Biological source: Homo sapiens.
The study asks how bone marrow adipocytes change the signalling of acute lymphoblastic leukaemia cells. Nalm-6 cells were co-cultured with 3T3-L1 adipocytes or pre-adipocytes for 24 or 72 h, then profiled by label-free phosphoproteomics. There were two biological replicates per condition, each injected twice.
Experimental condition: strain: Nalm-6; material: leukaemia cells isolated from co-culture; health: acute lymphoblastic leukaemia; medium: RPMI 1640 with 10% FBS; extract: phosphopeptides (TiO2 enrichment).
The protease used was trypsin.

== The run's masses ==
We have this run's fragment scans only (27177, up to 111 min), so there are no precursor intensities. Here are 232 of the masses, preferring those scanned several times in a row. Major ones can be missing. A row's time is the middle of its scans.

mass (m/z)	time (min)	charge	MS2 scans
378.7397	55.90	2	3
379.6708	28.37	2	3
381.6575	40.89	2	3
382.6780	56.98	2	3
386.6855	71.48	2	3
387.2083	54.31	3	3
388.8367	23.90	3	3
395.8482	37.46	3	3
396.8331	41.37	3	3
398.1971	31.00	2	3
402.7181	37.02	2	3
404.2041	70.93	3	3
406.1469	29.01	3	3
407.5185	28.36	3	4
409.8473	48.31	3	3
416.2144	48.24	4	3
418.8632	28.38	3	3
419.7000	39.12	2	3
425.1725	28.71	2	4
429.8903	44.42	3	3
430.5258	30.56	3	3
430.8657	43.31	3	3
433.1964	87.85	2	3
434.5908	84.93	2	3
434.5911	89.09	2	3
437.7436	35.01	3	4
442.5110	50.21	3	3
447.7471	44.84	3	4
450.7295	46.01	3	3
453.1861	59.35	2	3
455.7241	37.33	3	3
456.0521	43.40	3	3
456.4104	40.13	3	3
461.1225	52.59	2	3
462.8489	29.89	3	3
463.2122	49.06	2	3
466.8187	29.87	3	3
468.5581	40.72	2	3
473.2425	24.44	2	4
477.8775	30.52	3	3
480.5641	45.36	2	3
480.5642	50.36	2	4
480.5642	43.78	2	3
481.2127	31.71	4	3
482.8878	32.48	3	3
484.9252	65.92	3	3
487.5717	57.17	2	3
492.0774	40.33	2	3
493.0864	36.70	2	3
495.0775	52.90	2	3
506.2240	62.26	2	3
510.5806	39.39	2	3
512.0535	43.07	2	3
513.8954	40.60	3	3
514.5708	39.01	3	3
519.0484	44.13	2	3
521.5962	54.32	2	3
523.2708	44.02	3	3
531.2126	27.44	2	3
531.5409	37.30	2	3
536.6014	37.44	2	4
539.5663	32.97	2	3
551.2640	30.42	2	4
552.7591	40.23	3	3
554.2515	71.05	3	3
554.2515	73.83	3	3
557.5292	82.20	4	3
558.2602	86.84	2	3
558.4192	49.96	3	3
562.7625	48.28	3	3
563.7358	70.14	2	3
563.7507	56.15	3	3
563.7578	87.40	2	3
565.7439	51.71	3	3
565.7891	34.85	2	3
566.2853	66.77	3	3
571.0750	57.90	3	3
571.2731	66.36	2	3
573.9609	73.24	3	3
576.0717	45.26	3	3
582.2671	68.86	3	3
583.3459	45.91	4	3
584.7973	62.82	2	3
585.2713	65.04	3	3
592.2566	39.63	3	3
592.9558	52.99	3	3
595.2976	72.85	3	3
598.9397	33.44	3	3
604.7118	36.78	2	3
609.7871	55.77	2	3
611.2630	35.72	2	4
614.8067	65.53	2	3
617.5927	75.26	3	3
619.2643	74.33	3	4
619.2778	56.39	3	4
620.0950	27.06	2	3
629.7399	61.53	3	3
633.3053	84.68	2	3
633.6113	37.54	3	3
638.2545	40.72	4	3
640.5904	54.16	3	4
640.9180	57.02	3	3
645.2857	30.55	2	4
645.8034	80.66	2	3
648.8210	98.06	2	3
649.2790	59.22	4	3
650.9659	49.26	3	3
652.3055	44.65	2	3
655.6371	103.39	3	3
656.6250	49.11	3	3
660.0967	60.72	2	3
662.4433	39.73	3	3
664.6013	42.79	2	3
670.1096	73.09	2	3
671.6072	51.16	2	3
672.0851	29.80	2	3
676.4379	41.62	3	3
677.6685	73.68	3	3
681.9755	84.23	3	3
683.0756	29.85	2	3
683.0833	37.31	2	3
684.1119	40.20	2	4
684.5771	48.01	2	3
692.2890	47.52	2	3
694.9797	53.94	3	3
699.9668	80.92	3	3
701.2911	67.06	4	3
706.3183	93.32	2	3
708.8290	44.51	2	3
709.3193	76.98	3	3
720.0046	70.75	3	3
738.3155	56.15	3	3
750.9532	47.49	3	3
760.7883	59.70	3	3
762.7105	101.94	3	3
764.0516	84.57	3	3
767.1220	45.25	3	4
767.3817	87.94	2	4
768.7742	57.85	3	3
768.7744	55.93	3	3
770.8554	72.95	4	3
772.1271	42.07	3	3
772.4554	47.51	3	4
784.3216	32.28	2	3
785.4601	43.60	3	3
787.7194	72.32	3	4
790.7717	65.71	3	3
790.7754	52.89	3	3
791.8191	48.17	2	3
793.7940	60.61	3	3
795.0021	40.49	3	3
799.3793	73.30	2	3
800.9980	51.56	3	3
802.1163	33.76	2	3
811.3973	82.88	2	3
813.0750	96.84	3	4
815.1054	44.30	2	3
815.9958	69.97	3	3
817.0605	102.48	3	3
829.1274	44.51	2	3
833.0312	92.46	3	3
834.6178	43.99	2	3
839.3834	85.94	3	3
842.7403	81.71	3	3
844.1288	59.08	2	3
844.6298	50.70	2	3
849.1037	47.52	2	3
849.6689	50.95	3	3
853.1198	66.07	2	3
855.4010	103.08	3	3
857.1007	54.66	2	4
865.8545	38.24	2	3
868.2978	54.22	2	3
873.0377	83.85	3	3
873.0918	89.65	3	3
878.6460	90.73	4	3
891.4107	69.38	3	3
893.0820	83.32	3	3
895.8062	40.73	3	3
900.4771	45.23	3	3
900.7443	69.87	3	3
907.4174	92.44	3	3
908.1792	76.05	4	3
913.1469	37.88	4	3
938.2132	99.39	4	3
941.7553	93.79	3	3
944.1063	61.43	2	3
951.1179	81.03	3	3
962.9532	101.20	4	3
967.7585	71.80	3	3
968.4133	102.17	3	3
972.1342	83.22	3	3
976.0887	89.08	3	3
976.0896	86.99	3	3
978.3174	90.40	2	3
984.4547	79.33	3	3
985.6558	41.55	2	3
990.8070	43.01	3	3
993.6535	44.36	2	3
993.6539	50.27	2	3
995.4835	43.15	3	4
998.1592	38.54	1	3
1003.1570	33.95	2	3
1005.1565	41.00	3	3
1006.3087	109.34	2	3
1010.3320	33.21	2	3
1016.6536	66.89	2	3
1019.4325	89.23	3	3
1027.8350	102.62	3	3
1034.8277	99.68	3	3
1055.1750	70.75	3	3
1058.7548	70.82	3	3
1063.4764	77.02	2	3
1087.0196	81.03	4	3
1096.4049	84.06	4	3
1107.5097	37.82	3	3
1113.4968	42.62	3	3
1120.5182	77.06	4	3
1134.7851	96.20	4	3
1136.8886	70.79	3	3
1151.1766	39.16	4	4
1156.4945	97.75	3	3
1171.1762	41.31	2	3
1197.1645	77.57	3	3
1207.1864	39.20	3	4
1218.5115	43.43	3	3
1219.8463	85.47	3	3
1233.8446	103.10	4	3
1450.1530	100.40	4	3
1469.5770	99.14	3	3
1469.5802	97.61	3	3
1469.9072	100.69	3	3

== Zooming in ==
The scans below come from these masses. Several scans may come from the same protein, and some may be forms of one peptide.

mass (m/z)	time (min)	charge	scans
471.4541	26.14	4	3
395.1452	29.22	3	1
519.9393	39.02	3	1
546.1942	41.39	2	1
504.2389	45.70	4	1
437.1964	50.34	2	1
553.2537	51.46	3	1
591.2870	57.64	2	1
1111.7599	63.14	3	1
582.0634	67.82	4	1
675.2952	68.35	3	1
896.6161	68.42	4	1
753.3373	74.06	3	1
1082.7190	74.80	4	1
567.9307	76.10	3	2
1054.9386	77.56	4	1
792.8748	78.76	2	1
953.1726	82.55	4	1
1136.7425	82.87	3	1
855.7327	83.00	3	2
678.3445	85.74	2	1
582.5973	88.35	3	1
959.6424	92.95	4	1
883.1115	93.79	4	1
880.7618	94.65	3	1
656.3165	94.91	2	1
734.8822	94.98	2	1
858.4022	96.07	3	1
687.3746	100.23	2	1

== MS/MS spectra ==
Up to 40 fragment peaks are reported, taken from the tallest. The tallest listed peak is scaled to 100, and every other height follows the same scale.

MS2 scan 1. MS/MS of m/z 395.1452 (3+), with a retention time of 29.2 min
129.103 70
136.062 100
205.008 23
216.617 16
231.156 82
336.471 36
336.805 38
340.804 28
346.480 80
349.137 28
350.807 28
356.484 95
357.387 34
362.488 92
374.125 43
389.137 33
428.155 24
What each peak is: no ion series assigned
Possible sequences: unidentified

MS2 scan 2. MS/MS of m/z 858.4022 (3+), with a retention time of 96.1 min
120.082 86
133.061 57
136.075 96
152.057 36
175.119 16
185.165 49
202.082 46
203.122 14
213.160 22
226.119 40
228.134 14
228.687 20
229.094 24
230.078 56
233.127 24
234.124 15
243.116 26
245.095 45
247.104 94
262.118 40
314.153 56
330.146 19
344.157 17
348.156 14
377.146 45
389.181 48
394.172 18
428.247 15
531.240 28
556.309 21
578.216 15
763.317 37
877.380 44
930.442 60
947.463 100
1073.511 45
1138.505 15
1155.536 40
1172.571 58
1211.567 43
What each peak is:
* 133.06 = y1+
* 247.10 = y2+
* 394.17 = y3+
* 213.16 = b2+
* 428.25 = b4+
* 556.31 = b5+
* 947.46 = b8+
* 1172.57 = b11+
* 229.09 = y2-H2O+
* 230.08 = y2-NH3+
* 377.15 = y3-NH3+
* 578.22 = y5-NH3+
* 1155.54 = b11-NH3+
* 185.17 = a2+
* 202.08 = int. SN
* 226.12 = int. PAG
* 228.13 = int. NI
* 234.12 = int. NF-CO
* 262.12 = int. NF
* 344.16 = int. TNQ
* 120.08 = immonium F
* 136.08 = immonium Y
Possible sequences:
* VITNQYNNPAGLYSSENISNFNN | good
From: PDZ and LIM domain protein 1 (PDLIM1, O00151)

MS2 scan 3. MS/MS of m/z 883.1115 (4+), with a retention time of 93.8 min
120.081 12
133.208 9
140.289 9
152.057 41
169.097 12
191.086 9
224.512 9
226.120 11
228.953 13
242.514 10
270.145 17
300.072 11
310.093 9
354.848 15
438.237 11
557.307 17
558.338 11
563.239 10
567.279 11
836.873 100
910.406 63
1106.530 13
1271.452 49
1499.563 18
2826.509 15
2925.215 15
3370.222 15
What each peak is:
* 558.34 = y5+
* 169.10 = b2+
* 270.15 = b3+
* 438.24 = b5+
* 567.28 = b6+
* 1271.45 = b12+
* 1499.56 = b14+
* 836.87 = y15-H3PO4++
* 910.41 = y16-H3PO4++
* 120.08 = immonium F
Possible sequences:
* PATPAEDDEDDDIDLFGS[Phospho]DNEEEDKEAAQLR | good
From: Elongation factor 1-delta (EEF1D, P29692)

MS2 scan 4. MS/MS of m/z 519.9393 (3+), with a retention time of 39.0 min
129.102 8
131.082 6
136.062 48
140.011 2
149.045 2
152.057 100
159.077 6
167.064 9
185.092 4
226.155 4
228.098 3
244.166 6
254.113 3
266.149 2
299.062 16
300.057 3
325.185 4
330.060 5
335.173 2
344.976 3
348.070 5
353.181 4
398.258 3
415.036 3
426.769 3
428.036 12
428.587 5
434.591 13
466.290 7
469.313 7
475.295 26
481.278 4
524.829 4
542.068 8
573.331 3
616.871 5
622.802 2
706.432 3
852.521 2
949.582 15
What each peak is:
* 244.17 = y2+
* 469.31 = y4+
* 398.26 = y7++
* 426.77 = y8++
* 949.58 = y9+
* 475.30 = y9++
* 524.83 = y10++
* 616.87 = y12++
* 159.08 = b2+
* 129.10 = y1-H2O+
* 226.16 = y2-H2O+
* 466.29 = y9-H2O++
* 228.10 = b3-H3PO4+
* 131.08 = a2+
* 353.18 = int. PGPT
* 481.28 = int. PGPTK
Possible sequences:
* SAS[Phospho]PSVPGPTKPKPK | firm
From: Histone-lysine N-methyltransferase 2A (KMT2A, Q03164)

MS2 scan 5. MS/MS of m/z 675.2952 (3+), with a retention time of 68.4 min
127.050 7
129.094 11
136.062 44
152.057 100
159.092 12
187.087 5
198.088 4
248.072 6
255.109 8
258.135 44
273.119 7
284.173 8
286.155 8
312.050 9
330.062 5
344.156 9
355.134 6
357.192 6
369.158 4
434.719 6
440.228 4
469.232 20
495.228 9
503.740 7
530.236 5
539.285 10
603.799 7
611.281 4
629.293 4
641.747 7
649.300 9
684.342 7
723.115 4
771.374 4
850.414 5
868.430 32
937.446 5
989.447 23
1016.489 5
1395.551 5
What each peak is:
* 284.17 = y2+
* 684.34 = y6+
* 771.37 = y7+
* 868.43 = y8+
* 434.72 = y8++
* 641.75 = y11++
* 273.12 = b3+
* 344.16 = b4+
* 530.24 = b5+
* 989.45 = b9+
* 850.41 = y8-H2O+
* 937.45 = y9-H3PO4+
* 469.23 = y9-H3PO4++
* 649.30 = y12-H3PO4++
* 127.05 = b2-H2O+
* 255.11 = b3-H2O+
* 357.19 = int. AWV
* 159.09 = immonium W
Possible sequences:
* GSQAWVLSC[Carbamidomethyl]S[Phospho]PSSQGQHK | firm
From: E3 ubiquitin-protein ligase RFWD3 (RFWD3, Q6PCD5)

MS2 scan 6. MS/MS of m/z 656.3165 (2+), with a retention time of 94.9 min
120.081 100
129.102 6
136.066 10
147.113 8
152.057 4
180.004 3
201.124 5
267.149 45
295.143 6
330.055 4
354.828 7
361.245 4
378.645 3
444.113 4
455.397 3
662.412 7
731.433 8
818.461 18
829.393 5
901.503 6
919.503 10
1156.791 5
What each peak is:
* 147.11 = y1+
* 361.25 = y3+
* 662.41 = y6+
* 829.39 = y7+
* 295.14 = b2+
* 129.10 = y1-H2O+
* 731.43 = y7-H3PO4+
* 818.46 = y8-H3PO4+
* 919.50 = y9-H3PO4+
* 267.15 = a2+
* 201.12 = int. SL
* 120.08 = immonium F
Possible sequences:
* FFTSS[Phospho]TSLTLK | fair
* FFTSSTS[Phospho]LTLK | speculative
* FFTSST[Phospho]SLTLK | speculative
* FFTS[Phospho]STSLTLK | speculative
From: Nuclear pore complex protein Nup88 (NUP88, Q99567)

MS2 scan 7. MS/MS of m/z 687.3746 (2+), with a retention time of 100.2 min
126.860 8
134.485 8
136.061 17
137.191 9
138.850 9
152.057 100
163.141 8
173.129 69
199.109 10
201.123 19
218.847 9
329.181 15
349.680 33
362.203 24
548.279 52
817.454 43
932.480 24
What each peak is:
* 362.20 = y4+
* 548.28 = y5+
* 817.45 = y8+
* 932.48 = y9+
* 201.12 = b2+
* 329.18 = b3+
* 173.13 = a2+
Possible sequences:
* SIQLDGLVWGASK | firm
From: Elongation factor 1-delta (EEF1D, P29692)

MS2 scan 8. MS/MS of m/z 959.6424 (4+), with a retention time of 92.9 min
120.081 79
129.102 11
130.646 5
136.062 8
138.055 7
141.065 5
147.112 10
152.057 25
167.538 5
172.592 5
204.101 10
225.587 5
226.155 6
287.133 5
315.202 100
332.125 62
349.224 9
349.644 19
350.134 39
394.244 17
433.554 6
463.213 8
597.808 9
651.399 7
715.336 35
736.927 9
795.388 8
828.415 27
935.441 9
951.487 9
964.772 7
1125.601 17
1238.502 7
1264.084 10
What each peak is:
* 147.11 = y1+
* 715.34 = y6+
* 828.42 = y7+
* 1125.60 = y10+
* 350.13 = b3+
* 463.21 = b4+
* 129.10 = y1-H2O+
* 597.81 = y11-H3PO4++
* 935.44 = y17-H3PO4++
* 332.13 = b3-H2O+
* 226.16 = int. KP
* 120.08 = immonium F
Possible sequences:
* DSFIENS[Phospho]SSNC[Carbamidomethyl]TSGSSKPNSPS[Phospho]IS[Phospho]PSILSNTEHK | speculative
* DSFIENSS[Phospho]SNC[Carbamidomethyl]TSGSSKPNSPS[Phospho]IS[Phospho]PSILSNTEHK | speculative
* DSFIENS[Phospho]S[Phospho]SNC[Carbamidomethyl]TSGSSKPNSPSIS[Phospho]PSILSNTEHK | speculative
* DSFIENS[Phospho]SSNC[Carbamidomethyl]TSGSSKPNS[Phospho]PS[Phospho]ISPSILSNTEHK | speculative
From: Ataxin-2 (ATXN2, Q99700), if the peptide is right

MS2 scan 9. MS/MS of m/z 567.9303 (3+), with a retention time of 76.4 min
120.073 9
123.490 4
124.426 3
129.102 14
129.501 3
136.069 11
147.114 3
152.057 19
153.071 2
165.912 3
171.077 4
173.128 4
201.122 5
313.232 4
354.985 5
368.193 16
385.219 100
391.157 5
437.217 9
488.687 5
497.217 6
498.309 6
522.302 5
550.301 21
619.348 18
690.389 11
What each peak is:
* 147.11 = y1+
* 619.35 = y5+
* 690.39 = y6+
* 129.10 = y1-H2O+
Possible sequences:
* KSS[Phospho]PQSTDTAMDLLK | speculative
* KSSPQS[Phospho]TDTAMDLLK | speculative
* KS[Phospho]SPQSTDTAMDLLK | speculative
* KSSPQST[Phospho]DTAMDLLK | speculative
From: HMG domain-containing protein 4 (HMGXB4, Q9UGU5), if the peptide is right

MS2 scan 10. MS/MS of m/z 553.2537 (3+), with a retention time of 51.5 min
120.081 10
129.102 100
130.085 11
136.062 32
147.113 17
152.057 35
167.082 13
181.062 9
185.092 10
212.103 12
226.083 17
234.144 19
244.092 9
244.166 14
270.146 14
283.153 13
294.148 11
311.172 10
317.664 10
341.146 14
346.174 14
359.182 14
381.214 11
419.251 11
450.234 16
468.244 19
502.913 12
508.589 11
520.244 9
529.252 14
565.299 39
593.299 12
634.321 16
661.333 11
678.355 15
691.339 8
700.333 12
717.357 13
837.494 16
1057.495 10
What each peak is:
* 147.11 = y1+
* 234.14 = y2+
* 381.21 = y3+
* 468.24 = y4+
* 565.30 = y5+
* 283.15 = y5++
* 244.09 = b2+
* 129.10 = y1-H2O+
* 130.09 = y1-NH3+
* 450.23 = y4-H2O+
* 634.32 = y6-H3PO4+
* 317.66 = y6-H3PO4++
* 226.08 = b2-H2O+
* 678.36 = b6-H2O+
* 341.15 = int. PNE
* 120.08 = immonium F
Possible sequences:
* ENIKPNETS[Phospho]PSFSK | firm
From: Ataxin-2 (ATXN2, Q99700)

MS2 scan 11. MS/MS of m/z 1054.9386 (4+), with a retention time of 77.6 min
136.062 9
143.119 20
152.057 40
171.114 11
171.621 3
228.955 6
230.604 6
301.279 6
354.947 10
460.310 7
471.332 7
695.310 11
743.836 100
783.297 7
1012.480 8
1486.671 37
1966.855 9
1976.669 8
What each peak is:
* 695.31 = y13++
* 1486.67 = y14+
* 743.84 = y14++
* 171.11 = b2+
* 143.12 = a2+
Possible sequences:
* AVSDWIDEQEKGSSEQAES[Phospho]DNMDVPPEDDSKEGAGEQK | speculative
* AVSDWIDEQEKGSS[Phospho]EQAESDNMDVPPEDDSKEGAGEQK | speculative
* AVSDWIDEQEKGS[Phospho]SEQAESDNMDVPPEDDSKEGAGEQK | speculative
* AVS[Phospho]DWIDEQEKGSSEQAESDNMDVPPEDDSKEGAGEQK | speculative
From: Interleukin enhancer-binding factor 3 (ILF3, Q12906), if the peptide is right

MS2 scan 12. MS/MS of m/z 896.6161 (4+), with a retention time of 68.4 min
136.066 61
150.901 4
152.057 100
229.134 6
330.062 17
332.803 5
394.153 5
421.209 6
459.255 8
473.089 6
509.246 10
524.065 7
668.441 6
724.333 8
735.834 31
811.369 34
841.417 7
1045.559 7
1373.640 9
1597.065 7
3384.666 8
What each peak is:
* 509.25 = y5+
* 724.33 = y7+
* 811.37 = y8+
* 735.83 = y14++
Possible sequences:
* QGGYSQSNYNS[Phospho]PGSGQNYSGPPSSYQSSQGGYGR | speculative
* QGGY[Phospho]SQSNYNSPGSGQNYSGPPSSYQSSQGGYGR | speculative
* QGGYSQSNY[Phospho]NSPGSGQNYSGPPSSYQSSQGGYGR | speculative
* QGGYSQSNYNSPGSGQNY[Phospho]SGPPSSYQSSQGGYGR | speculative
From: Interleukin enhancer-binding factor 3 (ILF3, Q12906), if the peptide is right

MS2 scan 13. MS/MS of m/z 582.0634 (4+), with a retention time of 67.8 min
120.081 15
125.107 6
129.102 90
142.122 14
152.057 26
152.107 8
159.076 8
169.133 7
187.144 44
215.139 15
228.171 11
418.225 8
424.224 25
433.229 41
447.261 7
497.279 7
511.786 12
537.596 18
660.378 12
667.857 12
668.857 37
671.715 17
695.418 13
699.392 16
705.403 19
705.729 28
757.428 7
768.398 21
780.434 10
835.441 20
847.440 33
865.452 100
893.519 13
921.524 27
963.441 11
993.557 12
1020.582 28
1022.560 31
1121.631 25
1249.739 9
What each peak is:
* 215.14 = b2+
* 695.42 = b7+
* 893.52 = b9+
* 447.26 = b9++
* 129.10 = y1-H2O+
* 768.40 = y7-H3PO4+
* 865.45 = y8-H3PO4+
* 433.23 = y8-H3PO4++
* 497.28 = y9-H3PO4++
* 187.14 = a2+
Possible sequences:
* LTGGRPLPTLEVKPPDRPSS[Phospho]K | tentative
* LTGGRPLPTLEVKPPDRPS[Phospho]SK | speculative
From: Splicing factor, suppressor of white-apricot homolog (SFSWAP, Q12872)

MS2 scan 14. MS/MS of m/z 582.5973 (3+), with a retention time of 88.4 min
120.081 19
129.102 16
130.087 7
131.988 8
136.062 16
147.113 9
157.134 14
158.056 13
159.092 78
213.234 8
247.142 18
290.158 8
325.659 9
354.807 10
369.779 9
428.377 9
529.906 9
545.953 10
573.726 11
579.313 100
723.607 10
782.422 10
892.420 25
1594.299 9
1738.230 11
What each peak is: no ion series assigned
Possible sequences: no confident match

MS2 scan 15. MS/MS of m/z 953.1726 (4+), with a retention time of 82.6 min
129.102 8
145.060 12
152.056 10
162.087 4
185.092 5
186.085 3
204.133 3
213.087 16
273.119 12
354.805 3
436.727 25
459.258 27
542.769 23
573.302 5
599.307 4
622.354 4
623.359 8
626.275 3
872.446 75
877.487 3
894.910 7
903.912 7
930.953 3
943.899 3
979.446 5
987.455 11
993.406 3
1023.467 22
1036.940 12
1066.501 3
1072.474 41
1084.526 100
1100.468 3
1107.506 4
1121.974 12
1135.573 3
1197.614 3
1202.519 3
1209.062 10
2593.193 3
What each peak is:
* 204.13 = y2+
* 459.26 = y5+
* 573.30 = y6+
* 872.45 = y9+
* 436.73 = y9++
* 1084.53 = y11+
* 542.77 = y11++
* 1197.61 = y12+
* 599.31 = y12++
* 877.49 = b7+
* 1135.57 = b9+
* 129.10 = y1-H2O+
* 1066.50 = y11-H2O+
* 943.90 = b16-H3PO4++
* 1036.94 = b18-H3PO4++
* 1072.47 = b19-H3PO4++
* 1121.97 = b20-H3PO4++
* 145.06 = int. SG
* 185.09 = int. PS
* 213.09 = int. PD
* 273.12 = int. SGQ
* 626.28 = int. PDPTTN
Possible sequences:
* KYTLENKEEGS[Phospho]LS[Phospho]DTEADAVSGQLPDPTTNPSAGK | tentative
* KYTLENKEEGS[Phospho]LSDT[Phospho]EADAVSGQLPDPTTNPSAGK | speculative
* KYTLENKEEGSLS[Phospho]DT[Phospho]EADAVSGQLPDPTTNPSAGK | speculative
From: Leucine-rich repeat-containing protein 47 (LRRC47, Q8N1G4), if the peptide is right

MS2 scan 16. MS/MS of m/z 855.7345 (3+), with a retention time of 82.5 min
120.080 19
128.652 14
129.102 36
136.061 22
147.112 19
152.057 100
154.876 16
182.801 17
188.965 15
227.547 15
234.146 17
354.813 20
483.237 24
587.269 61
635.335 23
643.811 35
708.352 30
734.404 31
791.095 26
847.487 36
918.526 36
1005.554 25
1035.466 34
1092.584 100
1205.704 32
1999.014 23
What each peak is:
* 147.11 = y1+
* 234.15 = y2+
* 635.34 = y6+
* 734.40 = y7+
* 847.49 = y8+
* 918.53 = y9+
* 1005.55 = y10+
* 1092.58 = y11+
* 129.10 = y1-H2O+
Possible sequences:
* S[Phospho]RGVS[Phospho]QEKEAQISSAIVSSVQSK | good
From: Splicing factor, suppressor of white-apricot homolog (SFSWAP, Q12872)

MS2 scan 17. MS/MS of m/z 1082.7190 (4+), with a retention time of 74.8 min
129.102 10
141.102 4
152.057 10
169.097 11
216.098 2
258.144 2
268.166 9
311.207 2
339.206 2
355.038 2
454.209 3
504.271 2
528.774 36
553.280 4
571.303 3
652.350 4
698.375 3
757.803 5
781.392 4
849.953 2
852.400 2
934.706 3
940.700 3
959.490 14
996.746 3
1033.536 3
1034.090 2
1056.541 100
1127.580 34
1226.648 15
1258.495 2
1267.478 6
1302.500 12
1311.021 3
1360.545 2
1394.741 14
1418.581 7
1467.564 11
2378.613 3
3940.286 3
What each peak is:
* 504.27 = y4+
* 959.49 = y8+
* 1056.54 = y9+
* 528.77 = y9++
* 1127.58 = y10+
* 1226.65 = y11+
* 1394.74 = y13+
* 571.30 = b5+
* 1267.48 = b23++
* 940.70 = b26+++
* 1467.56 = b27++
* 129.10 = y1-H2O+
* 258.14 = y2-H2O+
* 1258.50 = b23-H2O++
* 1311.02 = b25-H3PO4++
* 1418.58 = b27-H3PO4++
* 141.10 = int. PA-CO
* 169.10 = int. PA
* 216.10 = int. NT
* 268.17 = int. PAV
* 339.21 = int. PAVA
* 553.28 = int. PPC[Carbamidomethyl]VV
* 652.35 = int. PPC[Carbamidomethyl]VVV
Possible sequences:
* VKLDDDSDDDEESKEGQES[Phospho]SSSAANTNPAVAPPC[Carbamidomethyl]VVVEEK | speculative
* VKLDDDSDDDEESKEGQESS[Phospho]SSAANTNPAVAPPC[Carbamidomethyl]VVVEEK | speculative
* VKLDDDSDDDEESKEGQESSS[Phospho]SAANTNPAVAPPC[Carbamidomethyl]VVVEEK | speculative
* VKLDDDSDDDEES[Phospho]KEGQESSSSAANTNPAVAPPC[Carbamidomethyl]VVVEEK | speculative
From: Splicing factor, suppressor of white-apricot homolog (SFSWAP, Q12872), if the peptide is right

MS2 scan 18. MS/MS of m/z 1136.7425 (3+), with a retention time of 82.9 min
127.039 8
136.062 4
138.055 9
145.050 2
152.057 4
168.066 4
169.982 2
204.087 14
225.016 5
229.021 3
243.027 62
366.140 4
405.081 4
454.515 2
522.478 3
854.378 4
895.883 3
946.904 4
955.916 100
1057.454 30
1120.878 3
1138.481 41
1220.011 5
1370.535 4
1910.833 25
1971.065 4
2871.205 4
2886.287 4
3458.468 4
What each peak is: no ion series assigned
Possible sequences: unassigned

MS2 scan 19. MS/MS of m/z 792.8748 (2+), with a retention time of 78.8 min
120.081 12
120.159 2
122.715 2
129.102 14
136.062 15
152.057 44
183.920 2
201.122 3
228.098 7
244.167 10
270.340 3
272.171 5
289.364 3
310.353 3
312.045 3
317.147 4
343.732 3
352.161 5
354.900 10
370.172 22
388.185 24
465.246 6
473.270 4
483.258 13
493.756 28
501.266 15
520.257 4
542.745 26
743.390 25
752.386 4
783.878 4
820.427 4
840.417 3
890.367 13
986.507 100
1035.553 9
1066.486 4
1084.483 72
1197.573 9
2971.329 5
What each peak is:
* 244.17 = y2+
* 501.27 = y4+
* 820.43 = b7+
* 1084.48 = b9+
* 542.75 = b9++
* 129.10 = y1-H2O+
* 483.26 = y4-H2O+
* 986.51 = b9-H3PO4+
* 1066.49 = b9-H2O+
* 493.76 = b9-H3PO4++
* 783.88 = precursor-H2O++
Possible sequences:
* KTQPHEVS[Phospho]PEQPK | fair
From: Protein piccolo (PCLO, Q9Y6V0), if the peptide is right

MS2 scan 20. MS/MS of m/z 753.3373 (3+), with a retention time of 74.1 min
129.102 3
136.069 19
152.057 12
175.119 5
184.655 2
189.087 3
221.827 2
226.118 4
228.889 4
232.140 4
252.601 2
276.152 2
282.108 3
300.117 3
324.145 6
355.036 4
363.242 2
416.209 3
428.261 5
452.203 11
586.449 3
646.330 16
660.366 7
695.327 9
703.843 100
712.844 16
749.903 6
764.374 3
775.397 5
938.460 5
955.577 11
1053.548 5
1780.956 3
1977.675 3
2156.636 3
What each peak is:
* 175.12 = y1+
* 660.37 = y6+
* 775.40 = y7+
* 938.46 = y8+
* 703.84 = y13-H3PO4++
* 300.12 = b3-H2O+
* 189.09 = a2+
Possible sequences:
* DTTVISHS[Phospho]PNTSYDTALEAR | tentative
* DTTVIS[Phospho]HSPNTSYDTALEAR | speculative
* DTT[Phospho]VISHSPNTSYDTALEAR | speculative
* DTTVISHSPNTS[Phospho]YDTALEAR | speculative
From: Angiomotin (AMOT, Q4VCS5), if the peptide is right

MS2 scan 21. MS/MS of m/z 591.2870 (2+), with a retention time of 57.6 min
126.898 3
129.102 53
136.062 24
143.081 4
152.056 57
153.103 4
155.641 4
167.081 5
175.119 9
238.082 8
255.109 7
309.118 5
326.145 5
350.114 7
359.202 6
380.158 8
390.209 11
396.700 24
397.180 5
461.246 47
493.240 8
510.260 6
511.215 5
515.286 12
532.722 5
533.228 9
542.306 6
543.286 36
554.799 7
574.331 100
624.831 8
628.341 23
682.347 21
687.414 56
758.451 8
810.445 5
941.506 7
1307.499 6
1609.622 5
What each peak is:
* 175.12 = y1+
* 390.21 = y3+
* 461.25 = y4+
* 574.33 = y5+
* 687.41 = y6+
* 758.45 = y7+
* 143.08 = b2+
* 326.15 = b4-H3PO4+
* 397.18 = b5-H3PO4+
Possible sequences:
* AAS[Phospho]NAILASQR | firm
From: E3 ubiquitin-protein ligase DTX1 (DTX1, Q86Y01)

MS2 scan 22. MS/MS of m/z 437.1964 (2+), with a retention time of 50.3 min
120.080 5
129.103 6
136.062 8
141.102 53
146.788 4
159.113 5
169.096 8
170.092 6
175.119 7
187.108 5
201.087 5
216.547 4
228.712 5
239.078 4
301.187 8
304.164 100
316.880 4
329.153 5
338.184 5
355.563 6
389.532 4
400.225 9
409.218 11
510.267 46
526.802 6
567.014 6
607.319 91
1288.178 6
What each peak is:
* 175.12 = y1+
* 338.18 = y2+
* 409.22 = y3+
* 510.27 = y4+
* 607.32 = y5+
* 304.16 = y5++
* 169.10 = b2-H3PO4+
* 239.08 = a2+
Possible sequences:
* S[Phospho]VPTAYR | firm
From: Splicing factor, suppressor of white-apricot homolog (SFSWAP, Q12872)

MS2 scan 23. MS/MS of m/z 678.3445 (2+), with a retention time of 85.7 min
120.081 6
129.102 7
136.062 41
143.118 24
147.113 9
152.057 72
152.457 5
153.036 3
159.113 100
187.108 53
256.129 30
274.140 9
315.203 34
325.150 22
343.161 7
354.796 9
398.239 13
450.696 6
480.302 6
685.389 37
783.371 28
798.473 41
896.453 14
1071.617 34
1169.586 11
What each peak is:
* 147.11 = y1+
* 315.20 = y3+
* 783.37 = y7+
* 896.45 = y8+
* 1169.59 = y11+
* 187.11 = b2+
* 274.14 = b3+
* 129.10 = y1-H2O+
* 398.24 = y4-H3PO4+
* 685.39 = y7-H3PO4+
* 798.47 = y8-H3PO4+
* 1071.62 = y11-H3PO4+
* 256.13 = b3-H2O+
* 343.16 = b4-H2O+
* 159.11 = a2+
Possible sequences:
* SVSSVLSSLT[Phospho]PAK | good
* SVSSVLSS[Phospho]LTPAK | speculative
From: Metastasis-associated protein MTA1 (MTA1, Q13330)

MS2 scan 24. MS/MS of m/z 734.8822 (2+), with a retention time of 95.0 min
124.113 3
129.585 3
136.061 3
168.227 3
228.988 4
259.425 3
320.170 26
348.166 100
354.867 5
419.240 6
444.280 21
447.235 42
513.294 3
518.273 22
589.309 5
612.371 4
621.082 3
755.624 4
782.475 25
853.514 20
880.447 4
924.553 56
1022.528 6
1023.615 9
What each peak is:
* 447.24 = y4+
* 880.45 = y8+
* 589.31 = b5+
* 1022.53 = b9+
Possible sequences:
* AKM[Oxidation]ELSKAFSGQR | tentative
From: Germ cell-specific gene 1 protein (GSG1, Q2KHT4), if the peptide is right

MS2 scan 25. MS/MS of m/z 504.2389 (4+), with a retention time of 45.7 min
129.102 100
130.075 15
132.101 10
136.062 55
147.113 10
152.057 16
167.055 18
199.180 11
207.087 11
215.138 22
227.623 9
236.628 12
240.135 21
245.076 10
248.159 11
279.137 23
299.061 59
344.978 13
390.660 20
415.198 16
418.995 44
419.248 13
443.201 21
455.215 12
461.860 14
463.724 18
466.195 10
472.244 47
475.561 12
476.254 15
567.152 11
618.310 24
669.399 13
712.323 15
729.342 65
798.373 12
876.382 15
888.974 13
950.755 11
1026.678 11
What each peak is: no ion series assigned
Possible sequences: no peptide assigned

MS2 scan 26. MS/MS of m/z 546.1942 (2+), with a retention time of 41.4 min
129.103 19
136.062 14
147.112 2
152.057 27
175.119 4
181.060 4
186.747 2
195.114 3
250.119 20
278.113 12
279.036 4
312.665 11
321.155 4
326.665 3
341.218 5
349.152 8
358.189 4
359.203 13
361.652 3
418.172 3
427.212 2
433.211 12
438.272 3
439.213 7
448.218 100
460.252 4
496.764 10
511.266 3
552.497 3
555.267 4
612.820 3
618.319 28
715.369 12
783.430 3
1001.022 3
What each peak is:
* 175.12 = y1+
* 359.20 = y3+
* 460.25 = y4+
* 618.32 = y6+
* 715.37 = y7+
* 358.19 = y7++
* 279.04 = b2-H3PO4+
Possible sequences:
* [Acetyl]-S[Phospho]S[Phospho]PASTPSR | firm
From: DNA replication licensing factor MCM4 (MCM4, P33991)

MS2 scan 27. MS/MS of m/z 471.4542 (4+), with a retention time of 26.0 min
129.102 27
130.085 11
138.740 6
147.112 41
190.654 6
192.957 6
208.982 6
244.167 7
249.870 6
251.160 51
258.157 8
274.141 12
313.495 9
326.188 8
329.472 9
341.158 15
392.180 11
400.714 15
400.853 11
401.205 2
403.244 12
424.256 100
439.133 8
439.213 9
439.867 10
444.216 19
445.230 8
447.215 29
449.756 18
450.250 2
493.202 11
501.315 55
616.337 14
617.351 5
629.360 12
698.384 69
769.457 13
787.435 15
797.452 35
What each peak is:
* 147.11 = y1+
* 244.17 = y2+
* 501.32 = y4+
* 251.16 = y4++
* 616.34 = y5+
* 400.71 = y7++
* 439.13 = b3+
* 129.10 = y1-H2O+
* 130.09 = y1-NH3+
* 341.16 = b3-H3PO4+
* 493.20 = b8-H3PO4++
Possible sequences:
* DRS[Phospho]PHRSS[Phospho]PSDTRPK | fair
* DRS[Phospho]PHRS[Phospho]SPSDTRPK | speculative
From: PHD finger protein 6 (PHF6, Q8IWS0)

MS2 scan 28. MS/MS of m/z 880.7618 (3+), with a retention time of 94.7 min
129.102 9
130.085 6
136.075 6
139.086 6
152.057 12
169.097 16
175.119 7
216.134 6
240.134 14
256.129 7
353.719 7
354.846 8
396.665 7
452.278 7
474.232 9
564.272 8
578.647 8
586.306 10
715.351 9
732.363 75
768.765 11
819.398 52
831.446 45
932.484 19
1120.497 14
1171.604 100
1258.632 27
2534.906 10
What each peak is:
* 175.12 = y1+
* 564.27 = y5+
* 732.36 = y7+
* 819.40 = y8+
* 932.48 = y9+
* 1171.60 = y12+
* 586.31 = y12++
* 1258.63 = y13+
* 216.13 = b2+
* 1120.50 = b10-H2O+
* 169.10 = int. PA
* 240.13 = int. PAA
* 256.13 = int. SPA
Possible sequences:
* KSS[Phospho]VDLNQVSMLSPAALSPASSSQR | tentative
* KS[Phospho]SVDLNQVSMLSPAALSPASSSQR | speculative
* KSSVDLNQVS[Phospho]MLSPAALSPASSSQR | speculative
From: Transcription factor SPT20 homolog (SUPT20H, Q8NEM7)

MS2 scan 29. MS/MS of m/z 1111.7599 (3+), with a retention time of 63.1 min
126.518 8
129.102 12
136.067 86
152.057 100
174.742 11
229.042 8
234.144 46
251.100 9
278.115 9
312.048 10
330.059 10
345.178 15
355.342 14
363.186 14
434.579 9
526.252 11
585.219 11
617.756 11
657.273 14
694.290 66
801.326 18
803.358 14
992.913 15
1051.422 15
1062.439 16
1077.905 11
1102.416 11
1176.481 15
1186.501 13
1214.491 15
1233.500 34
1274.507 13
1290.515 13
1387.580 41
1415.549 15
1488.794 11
What each peak is:
* 234.14 = y2+
* 363.19 = y3+
* 526.25 = y4+
* 803.36 = y6+
* 1062.44 = y9+
* 1176.48 = y11+
* 1233.50 = y12+
* 1290.52 = y13+
* 1387.58 = y14+
* 694.29 = y14++
* 657.27 = b6+
* 801.33 = b8+
* 1051.42 = b10+
* 1214.49 = b11+
* 1415.55 = b13+
* 129.10 = y1-H2O+
* 345.18 = y3-H2O+
* 1102.42 = y10-NH3+
* 251.10 = int. SY
* 278.12 = int. YN
Possible sequences:
* GYNHGQGSYSYSNSYNS[Phospho]PGGGGGSDYNYESK | tentative
* GYNHGQGSYSYSNS[Phospho]YNSPGGGGGSDYNYESK | speculative
* GYNHGQGSYSYSNSY[Phospho]NSPGGGGGSDYNYESK | speculative
* GYNHGQGSYSYS[Phospho]NSYNSPGGGGGSDYNYESK | speculative
From: Interleukin enhancer-binding factor 3 (ILF3, Q12906)

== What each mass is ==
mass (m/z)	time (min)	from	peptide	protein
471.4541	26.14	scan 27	DRS[Phospho]PHRSS[Phospho]PSDTRPK (site uncertain)	PHF6
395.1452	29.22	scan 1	no label	-
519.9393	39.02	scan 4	SAS[Phospho]PSVPGPTKPKPK	KMT2A
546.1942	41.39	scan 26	[Acetyl]-S[Phospho]S[Phospho]PASTPSR	MCM4
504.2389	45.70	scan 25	no label	-
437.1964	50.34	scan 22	S[Phospho]VPTAYR	SFSWAP
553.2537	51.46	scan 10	ENIKPNETS[Phospho]PSFSK	ATXN2
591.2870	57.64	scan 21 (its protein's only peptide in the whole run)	AAS[Phospho]NAILASQR	DTX1 (rests on one peptide)
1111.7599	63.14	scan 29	GYNHGQGSYSYSNSYNS[Phospho]PGGGGGSDYNYESK (site uncertain)	ILF3
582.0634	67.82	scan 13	LTGGRPLPTLEVKPPDRPSS[Phospho]K (site uncertain)	SFSWAP
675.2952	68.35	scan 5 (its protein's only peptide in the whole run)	GSQAWVLSC[Carbamidomethyl]S[Phospho]PSSQGQHK	RFWD3 (rests on one peptide)
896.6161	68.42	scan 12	QGGYSQSNYNS[Phospho]PGSGQNYSGPPSSYQSSQGGYGR (only a guess)	ILF3, if the peptide is right
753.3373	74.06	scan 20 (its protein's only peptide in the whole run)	DTTVISHS[Phospho]PNTSYDTALEAR (only a guess)	AMOT, if the peptide is right (rests on one peptide)
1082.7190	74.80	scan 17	VKLDDDSDDDEESKEGQES[Phospho]SSSAANTNPAVAPPC[Carbamidomethyl]VVVEEK (only a guess)	SFSWAP, if the peptide is right
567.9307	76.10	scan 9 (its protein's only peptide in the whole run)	KSS[Phospho]PQSTDTAMDLLK (only a guess)	HMGXB4, if the peptide is right (rests on one peptide)
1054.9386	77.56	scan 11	AVSDWIDEQEKGSSEQAES[Phospho]DNMDVPPEDDSKEGAGEQK (only a guess)	ILF3, if the peptide is right
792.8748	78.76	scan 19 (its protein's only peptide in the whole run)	KTQPHEVS[Phospho]PEQPK (uncertain)	PCLO, if the peptide is right (rests on one peptide)
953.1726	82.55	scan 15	KYTLENKEEGS[Phospho]LS[Phospho]DTEADAVSGQLPDPTTNPSAGK (only a guess)	LRRC47, if the peptide is right
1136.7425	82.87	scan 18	no label	-
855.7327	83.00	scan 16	S[Phospho]RGVS[Phospho]QEKEAQISSAIVSSVQSK	SFSWAP
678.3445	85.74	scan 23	SVSSVLSSLT[Phospho]PAK (site uncertain)	MTA1
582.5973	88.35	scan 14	no label	-
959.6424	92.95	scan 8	DSFIENS[Phospho]SSNC[Carbamidomethyl]TSGSSKPNSPS[Phospho]IS[Phospho]PSILSNTEHK (only a guess)	ATXN2, if the peptide is right
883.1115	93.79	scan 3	PATPAEDDEDDDIDLFGS[Phospho]DNEEEDKEAAQLR	EEF1D
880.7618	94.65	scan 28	KSS[Phospho]VDLNQVSMLSPAALSPASSSQR (site uncertain)	SUPT20H
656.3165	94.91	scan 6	FFTSS[Phospho]TSLTLK (site uncertain)	NUP88
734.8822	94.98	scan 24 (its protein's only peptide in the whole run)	AKM[Oxidation]ELSKAFSGQR (uncertain)	GSG1, if the peptide is right (rests on one peptide)
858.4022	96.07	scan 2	VITNQYNNPAGLYSSENISNFNN	PDLIM1
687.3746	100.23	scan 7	SIQLDGLVWGASK	EEF1D

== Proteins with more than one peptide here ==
- Scans 3 and 7: 2 peptides of Elongation factor 1-delta (EEF1D, P29692). These scans cover residues 145-175 and 220-232 of its 281 residues.
- Scans 13, 16 and 22: 3 peptides of Splicing factor, suppressor of white-apricot homolog (SFSWAP, Q12872). These scans cover residues 724-744, 824-830 and 905-927 of its 951 residues. Scan 17 may belong here too.